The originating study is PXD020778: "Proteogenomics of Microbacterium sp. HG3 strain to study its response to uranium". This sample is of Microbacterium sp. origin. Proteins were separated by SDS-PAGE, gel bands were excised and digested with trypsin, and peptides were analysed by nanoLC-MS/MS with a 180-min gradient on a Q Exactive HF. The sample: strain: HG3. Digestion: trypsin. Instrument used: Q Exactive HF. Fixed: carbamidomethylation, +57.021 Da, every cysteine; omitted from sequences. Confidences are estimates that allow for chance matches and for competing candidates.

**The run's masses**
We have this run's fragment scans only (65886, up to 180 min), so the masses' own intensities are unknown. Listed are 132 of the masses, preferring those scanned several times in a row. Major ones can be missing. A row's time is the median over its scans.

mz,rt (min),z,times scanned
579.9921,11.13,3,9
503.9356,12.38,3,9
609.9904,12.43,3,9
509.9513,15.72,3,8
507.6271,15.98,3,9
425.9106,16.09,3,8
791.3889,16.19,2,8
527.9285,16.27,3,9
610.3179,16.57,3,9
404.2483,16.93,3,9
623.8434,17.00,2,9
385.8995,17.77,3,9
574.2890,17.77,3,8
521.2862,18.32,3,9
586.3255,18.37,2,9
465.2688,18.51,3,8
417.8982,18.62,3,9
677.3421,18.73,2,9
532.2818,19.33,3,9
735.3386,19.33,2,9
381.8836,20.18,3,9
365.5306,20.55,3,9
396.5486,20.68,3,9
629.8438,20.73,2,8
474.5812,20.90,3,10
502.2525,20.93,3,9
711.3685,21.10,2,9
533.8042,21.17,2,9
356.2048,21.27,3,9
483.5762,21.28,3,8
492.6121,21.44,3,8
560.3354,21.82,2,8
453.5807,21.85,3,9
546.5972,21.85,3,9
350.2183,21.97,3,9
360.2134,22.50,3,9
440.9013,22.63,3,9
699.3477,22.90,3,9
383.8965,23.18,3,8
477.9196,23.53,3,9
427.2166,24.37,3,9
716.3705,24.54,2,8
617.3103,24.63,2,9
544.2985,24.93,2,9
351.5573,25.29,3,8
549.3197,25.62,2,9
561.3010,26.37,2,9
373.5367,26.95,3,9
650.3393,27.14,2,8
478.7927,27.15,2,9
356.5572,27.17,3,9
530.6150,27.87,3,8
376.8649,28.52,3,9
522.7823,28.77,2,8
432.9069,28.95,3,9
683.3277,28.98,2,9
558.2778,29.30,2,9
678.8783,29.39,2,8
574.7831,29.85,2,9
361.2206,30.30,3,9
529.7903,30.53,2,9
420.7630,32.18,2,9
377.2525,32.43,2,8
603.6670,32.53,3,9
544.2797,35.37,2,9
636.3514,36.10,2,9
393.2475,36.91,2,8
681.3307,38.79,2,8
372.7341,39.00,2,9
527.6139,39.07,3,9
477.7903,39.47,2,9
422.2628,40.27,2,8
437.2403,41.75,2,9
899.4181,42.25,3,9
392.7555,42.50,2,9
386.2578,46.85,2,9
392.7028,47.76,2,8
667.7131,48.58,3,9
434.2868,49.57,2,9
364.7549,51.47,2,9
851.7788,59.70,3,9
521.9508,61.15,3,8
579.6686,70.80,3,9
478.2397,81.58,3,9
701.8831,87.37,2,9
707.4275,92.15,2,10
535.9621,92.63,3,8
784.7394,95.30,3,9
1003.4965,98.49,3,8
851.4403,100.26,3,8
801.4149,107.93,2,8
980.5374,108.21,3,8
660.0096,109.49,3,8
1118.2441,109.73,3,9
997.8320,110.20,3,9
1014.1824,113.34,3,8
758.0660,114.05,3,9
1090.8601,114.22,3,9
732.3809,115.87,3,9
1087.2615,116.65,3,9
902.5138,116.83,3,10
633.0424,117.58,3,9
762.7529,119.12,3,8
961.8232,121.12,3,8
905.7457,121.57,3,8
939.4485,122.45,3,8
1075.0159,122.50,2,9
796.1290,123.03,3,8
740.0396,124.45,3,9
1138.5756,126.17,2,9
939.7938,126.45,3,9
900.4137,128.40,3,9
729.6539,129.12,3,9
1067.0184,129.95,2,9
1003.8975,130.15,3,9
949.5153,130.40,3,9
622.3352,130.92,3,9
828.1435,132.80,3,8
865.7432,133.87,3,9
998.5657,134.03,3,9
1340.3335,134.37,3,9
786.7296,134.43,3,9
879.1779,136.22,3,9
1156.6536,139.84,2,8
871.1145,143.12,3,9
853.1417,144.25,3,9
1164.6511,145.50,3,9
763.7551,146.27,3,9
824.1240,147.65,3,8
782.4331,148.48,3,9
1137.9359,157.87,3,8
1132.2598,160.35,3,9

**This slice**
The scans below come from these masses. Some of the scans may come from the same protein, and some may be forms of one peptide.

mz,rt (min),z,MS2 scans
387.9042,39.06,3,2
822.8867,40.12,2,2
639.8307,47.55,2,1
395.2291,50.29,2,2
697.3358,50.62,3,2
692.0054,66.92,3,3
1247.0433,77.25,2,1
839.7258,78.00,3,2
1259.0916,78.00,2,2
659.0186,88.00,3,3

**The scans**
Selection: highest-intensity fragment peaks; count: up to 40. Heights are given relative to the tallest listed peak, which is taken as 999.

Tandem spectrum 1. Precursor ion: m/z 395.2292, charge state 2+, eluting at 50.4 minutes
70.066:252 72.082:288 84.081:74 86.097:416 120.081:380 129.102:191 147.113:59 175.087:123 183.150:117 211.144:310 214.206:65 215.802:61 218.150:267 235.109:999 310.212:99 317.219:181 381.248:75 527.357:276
First choice: DFPLVAK, probability 0.98
Peaks accounted for:
imm. P 70.066
imm. V 72.082
imm. K-NH3 84.081
imm. L/I 86.097
imm. F 120.081
y(1)-H2O 129.102
y(1) 147.113
PL-CO internal 183.150
PL internal 211.144
y(2) 218.150
a(2) 235.109
PLV internal 310.212
y(3) 317.219
PLVA internal 381.248
y(5) 527.357

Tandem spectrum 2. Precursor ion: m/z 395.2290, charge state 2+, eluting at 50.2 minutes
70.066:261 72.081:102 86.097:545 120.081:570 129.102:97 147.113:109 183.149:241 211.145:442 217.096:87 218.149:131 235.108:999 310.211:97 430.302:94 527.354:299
Same precursor as scan 1 and at about the same time. The peaks in common include that scan's y(1), y(2) and y(5).
First choice: DFPLVAK, probability 0.98
Peaks accounted for:
imm. P 70.066
imm. V 72.081
imm. L/I 86.097
imm. F 120.081
y(1)-H2O 129.102
y(1) 147.113
PL-CO internal 183.149
PL internal 211.145
y(2) 218.149
a(2) 235.108
PLV internal 310.211
y(4) 430.302
y(5) 527.354

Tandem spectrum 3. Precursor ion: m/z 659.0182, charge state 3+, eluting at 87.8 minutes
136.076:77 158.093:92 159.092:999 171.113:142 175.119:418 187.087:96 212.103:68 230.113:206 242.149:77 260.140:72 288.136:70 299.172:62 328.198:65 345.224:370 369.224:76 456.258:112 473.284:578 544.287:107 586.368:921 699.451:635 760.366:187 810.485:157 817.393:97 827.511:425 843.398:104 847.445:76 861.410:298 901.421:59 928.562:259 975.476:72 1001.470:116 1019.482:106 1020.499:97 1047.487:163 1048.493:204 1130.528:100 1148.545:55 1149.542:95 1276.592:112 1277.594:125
First choice: TPFREETWTQLLQGIR, probability 0.99
Peaks accounted for:
y(1)-NH3 158.093
imm. W 159.092
a(2) 171.113
y(1) 175.119
TQ-H2O internal 212.103
TQ internal 230.113
QL internal 242.149
TW-CO internal 260.140
TW internal 288.136
LQG internal 299.172
y(3)-NH3 328.198
y(3) 345.224
y(4)-NH3 456.258
y(4) 473.284
y(5) 586.368
y(6) 699.451
b(6) 760.366
y(7)-NH3 810.485
y(7) 827.511
b(7)-H2O 843.398
b(7) 861.410
y(8) 928.562
b(8) 1047.487
b(8) M+1 1048.493
b(9)-H2O 1130.528
b(9) 1148.545
b(10) 1276.592
b(10) M+1 1277.594

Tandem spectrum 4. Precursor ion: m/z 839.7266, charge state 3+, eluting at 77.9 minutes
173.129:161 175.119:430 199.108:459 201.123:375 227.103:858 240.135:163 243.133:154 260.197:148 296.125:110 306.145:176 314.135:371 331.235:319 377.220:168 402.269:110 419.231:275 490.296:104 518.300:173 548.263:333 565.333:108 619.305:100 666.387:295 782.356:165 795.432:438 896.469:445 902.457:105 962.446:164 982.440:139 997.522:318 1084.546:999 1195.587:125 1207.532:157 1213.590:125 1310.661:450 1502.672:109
First choice: VTGFLEEEGMNPESTTETYAAIK, probability 0.99
Peaks accounted for:
a(2) 173.129
PE-CO internal 199.108
b(2) 201.123
PE internal 227.103
b(3)-H2O 240.135
LE internal 243.133
y(2) 260.197
PES-H2O internal 296.125
TGF internal 306.145
PES internal 314.135
y(3) 331.235
y(4) 402.269
TGFL internal 419.231
b(5) 518.300
y(5) 565.333
y(6) 666.387
y(7) 795.432
y(8) 896.469
b(9) 962.446
y(9) 997.522
y(10) 1084.546
y(11)-H2O 1195.587
b(11) 1207.532
y(11) 1213.590
y(12) 1310.661
b(14)-H2O 1502.672

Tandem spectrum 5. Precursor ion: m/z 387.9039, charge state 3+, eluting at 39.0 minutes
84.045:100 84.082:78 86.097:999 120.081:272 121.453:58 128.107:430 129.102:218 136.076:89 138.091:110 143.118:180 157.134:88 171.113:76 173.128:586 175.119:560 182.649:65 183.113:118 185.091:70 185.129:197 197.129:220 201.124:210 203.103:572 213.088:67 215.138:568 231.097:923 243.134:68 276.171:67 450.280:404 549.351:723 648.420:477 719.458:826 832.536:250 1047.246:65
First choice: VTEIAVVFKR, probability 0.99
Peaks accounted for:
imm. E-H2O 84.045
imm. K-NH3 84.082
imm. L/I 86.097
imm. F 120.081
AV-CO internal 143.118
IA-CO internal 157.134
AV internal 171.113
a(2) 173.128
y(1) 175.119
b(2)-H2O 183.113
IA internal 185.129
b(2) 201.124
TE-CO internal 203.103
TE-H2O internal 213.088
EI-CO internal 215.138
TE internal 231.097
EI internal 243.134
FK internal 276.171
y(3) 450.280
y(4) 549.351
y(5) 648.420
y(6) 719.458
y(7) 832.536

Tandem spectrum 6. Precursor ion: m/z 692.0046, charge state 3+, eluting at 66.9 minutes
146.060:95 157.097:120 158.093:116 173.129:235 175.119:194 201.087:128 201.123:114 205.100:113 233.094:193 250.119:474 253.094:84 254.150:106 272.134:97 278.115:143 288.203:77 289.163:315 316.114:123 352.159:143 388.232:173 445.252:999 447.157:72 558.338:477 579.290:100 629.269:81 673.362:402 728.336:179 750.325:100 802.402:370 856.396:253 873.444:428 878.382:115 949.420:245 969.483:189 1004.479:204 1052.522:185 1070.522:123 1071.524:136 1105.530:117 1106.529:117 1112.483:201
First choice: NYVDHVQITMAEDIGVGGR, probability 0.99
Peaks accounted for:
GV internal 157.097
y(1)-NH3 158.093
y(1) 175.119
AE internal 201.087
TM-CO internal 205.100
TM internal 233.094
a(2) 250.119
DH internal 253.094
y(3)-NH3 272.134
b(2) 278.115
y(3) 289.163
AED internal 316.114
VDH internal 352.159
y(4) 388.232
y(5) 445.252
MAED internal 447.157
y(6) 558.338
b(5) 629.269
y(7) 673.362
b(6) 728.336
b(13)-NH3^2+ 750.325
y(8) 802.402
b(7) 856.396
y(9) 873.444
b(8) 969.483
y(10) 1004.479
b(9)-H2O 1052.522
b(9) 1070.522
b(9) M+1 1071.524
y(11) 1105.530
y(11) M+1 1106.529

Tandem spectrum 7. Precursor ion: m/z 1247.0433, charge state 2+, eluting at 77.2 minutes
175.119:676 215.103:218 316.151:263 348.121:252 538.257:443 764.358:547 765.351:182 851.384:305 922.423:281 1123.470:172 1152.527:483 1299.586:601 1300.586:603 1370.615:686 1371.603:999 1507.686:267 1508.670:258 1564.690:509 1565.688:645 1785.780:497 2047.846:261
First choice: DVTMDFGYGHAFTEASPEAYER, probability 0.99
Peaks accounted for:
y(1) 175.119
b(2) 215.103
b(3) 316.151
TMD internal 348.121
y(4) 538.257
y(6) 764.358
y(7) 851.384
y(8) 922.423
b(10) 1123.470
y(10) 1152.527
y(11) 1299.586
y(11) M+1 1300.586
y(12) 1370.615
y(13) 1507.686
y(14) 1564.690
y(14) M+1 1565.688

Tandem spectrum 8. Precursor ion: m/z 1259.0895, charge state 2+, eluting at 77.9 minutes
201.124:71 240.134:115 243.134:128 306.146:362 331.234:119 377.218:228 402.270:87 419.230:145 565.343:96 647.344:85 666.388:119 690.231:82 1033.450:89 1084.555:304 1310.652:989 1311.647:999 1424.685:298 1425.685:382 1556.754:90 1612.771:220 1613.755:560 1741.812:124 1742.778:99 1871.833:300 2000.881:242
Same neutral mass as scan 4, in a different charge state and at about the same time. The peaks in common include scan 4's b(2), y(3), y(4), y(5), y(6), y(10) and y(12).
First choice: VTGFLEEEGMNPESTTETYAAIK, probability 0.99
Peaks accounted for:
b(2) 201.124
b(3)-H2O 240.134
LE internal 243.134
TGF internal 306.146
y(3) 331.234
y(4) 402.270
TGFL internal 419.230
y(5) 565.343
b(6) 647.344
y(6) 666.388
y(10) 1084.555
y(12) 1310.652
y(12) M+1 1311.647
y(13) 1424.685
y(13) M+1 1425.685
y(15) 1612.771
y(16) 1741.812

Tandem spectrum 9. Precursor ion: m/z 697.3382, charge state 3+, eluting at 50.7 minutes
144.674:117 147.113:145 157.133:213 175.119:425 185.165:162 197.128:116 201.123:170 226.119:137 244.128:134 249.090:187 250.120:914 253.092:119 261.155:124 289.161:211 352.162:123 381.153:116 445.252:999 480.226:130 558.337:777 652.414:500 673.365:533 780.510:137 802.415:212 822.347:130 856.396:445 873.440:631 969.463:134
Compared with scan 6, the neutral mass is about 16.00 Da heavier. The peaks in common include scan 6's b(8), y(1), y(3), y(5), y(6), y(7), y(8) and y(9).
First choice: NYVDHVQITM(+15.99)AEDIGVGGR, probability 0.99
Peaks accounted for:
y(1) 175.119
TM(+15.99) internal 249.090
a(2) 250.120
DH internal 253.092
y(3) 289.161
VDH internal 352.162
y(5) 445.252
y(6) 558.337
y(7) 673.365
y(8) 802.415
b(7) 856.396
y(9) 873.440
b(8) 969.463

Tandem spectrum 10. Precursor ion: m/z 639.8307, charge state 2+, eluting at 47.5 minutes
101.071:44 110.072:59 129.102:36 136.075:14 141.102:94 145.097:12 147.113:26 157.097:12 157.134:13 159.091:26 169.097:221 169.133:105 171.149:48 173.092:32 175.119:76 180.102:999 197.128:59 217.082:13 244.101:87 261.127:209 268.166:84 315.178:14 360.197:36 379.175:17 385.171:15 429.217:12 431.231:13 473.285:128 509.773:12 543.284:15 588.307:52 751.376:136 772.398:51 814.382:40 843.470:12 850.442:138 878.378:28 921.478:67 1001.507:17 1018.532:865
First choice: LM(+15.99)PAVYDLANR, probability 0.99
Peaks accounted for:
imm. Y 136.075
PA-CO internal 141.102
PA internal 169.097
y(1) 175.119
b(2)-CH4SO 197.128
b(2) 261.127
PAV internal 268.166
y(3) 360.197
b(4) 429.217
PAVY internal 431.231
y(4) 473.285
y(9)^2+ 509.773
y(5) 588.307
y(6) 751.376
y(7) 850.442
y(8) 921.478
y(9)-NH3 1001.507
y(9) 1018.532

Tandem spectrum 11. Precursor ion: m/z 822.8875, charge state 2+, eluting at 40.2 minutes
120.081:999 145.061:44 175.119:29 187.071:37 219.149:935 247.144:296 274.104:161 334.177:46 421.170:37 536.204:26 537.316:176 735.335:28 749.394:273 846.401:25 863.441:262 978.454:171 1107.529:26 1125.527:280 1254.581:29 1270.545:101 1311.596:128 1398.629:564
First choice: FVSGEFDNPDSFRK, probability 0.99
Peaks accounted for:
imm. F 120.081
SG internal 145.061
GE internal 187.071
a(2) 219.149
b(2) 247.144
SGE internal 274.104
b(3) 334.177
SGEF internal 421.170
y(4) 537.316
y(6) 749.394
y(7)-NH3 846.401
y(7) 863.441
y(8) 978.454
y(9)-H2O 1107.529
y(9) 1125.527
y(10) 1254.581
y(11) 1311.596
y(12) 1398.629

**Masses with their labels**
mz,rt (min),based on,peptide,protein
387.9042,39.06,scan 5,VTEIAVVFKR,zwf
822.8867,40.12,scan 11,FVSGEFDNPDSFRK,zwf
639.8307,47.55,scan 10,LM(+15.99)PAVYDLANR,zwf
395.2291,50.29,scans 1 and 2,DFPLVAK,zwf
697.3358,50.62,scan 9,NYVDHVQITM(+15.99)AEDIGVGGR,zwf
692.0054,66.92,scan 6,NYVDHVQITMAEDIGVGGR,zwf
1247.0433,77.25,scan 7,DVTMDFGYGHAFTEASPEAYER,zwf
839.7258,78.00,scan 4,VTGFLEEEGMNPESTTETYAAIK,zwf
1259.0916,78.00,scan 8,VTGFLEEEGMNPESTTETYAAIK,zwf
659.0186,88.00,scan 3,TPFREETWTQLLQGIR,zwf

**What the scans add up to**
- Scans 1, 2, 3, 4, 5, 6, 7, 8, 9, 10 and 11: 8 peptides of Glucose-6-phosphate dehydrogenase (zwf, A0ACD4BAP3, Microbacterium maritypicum). These scans cover residues 43-53, 89-118, 146-152, 234-252, 326-348, 373-382 and 428-449 of its 516 residues.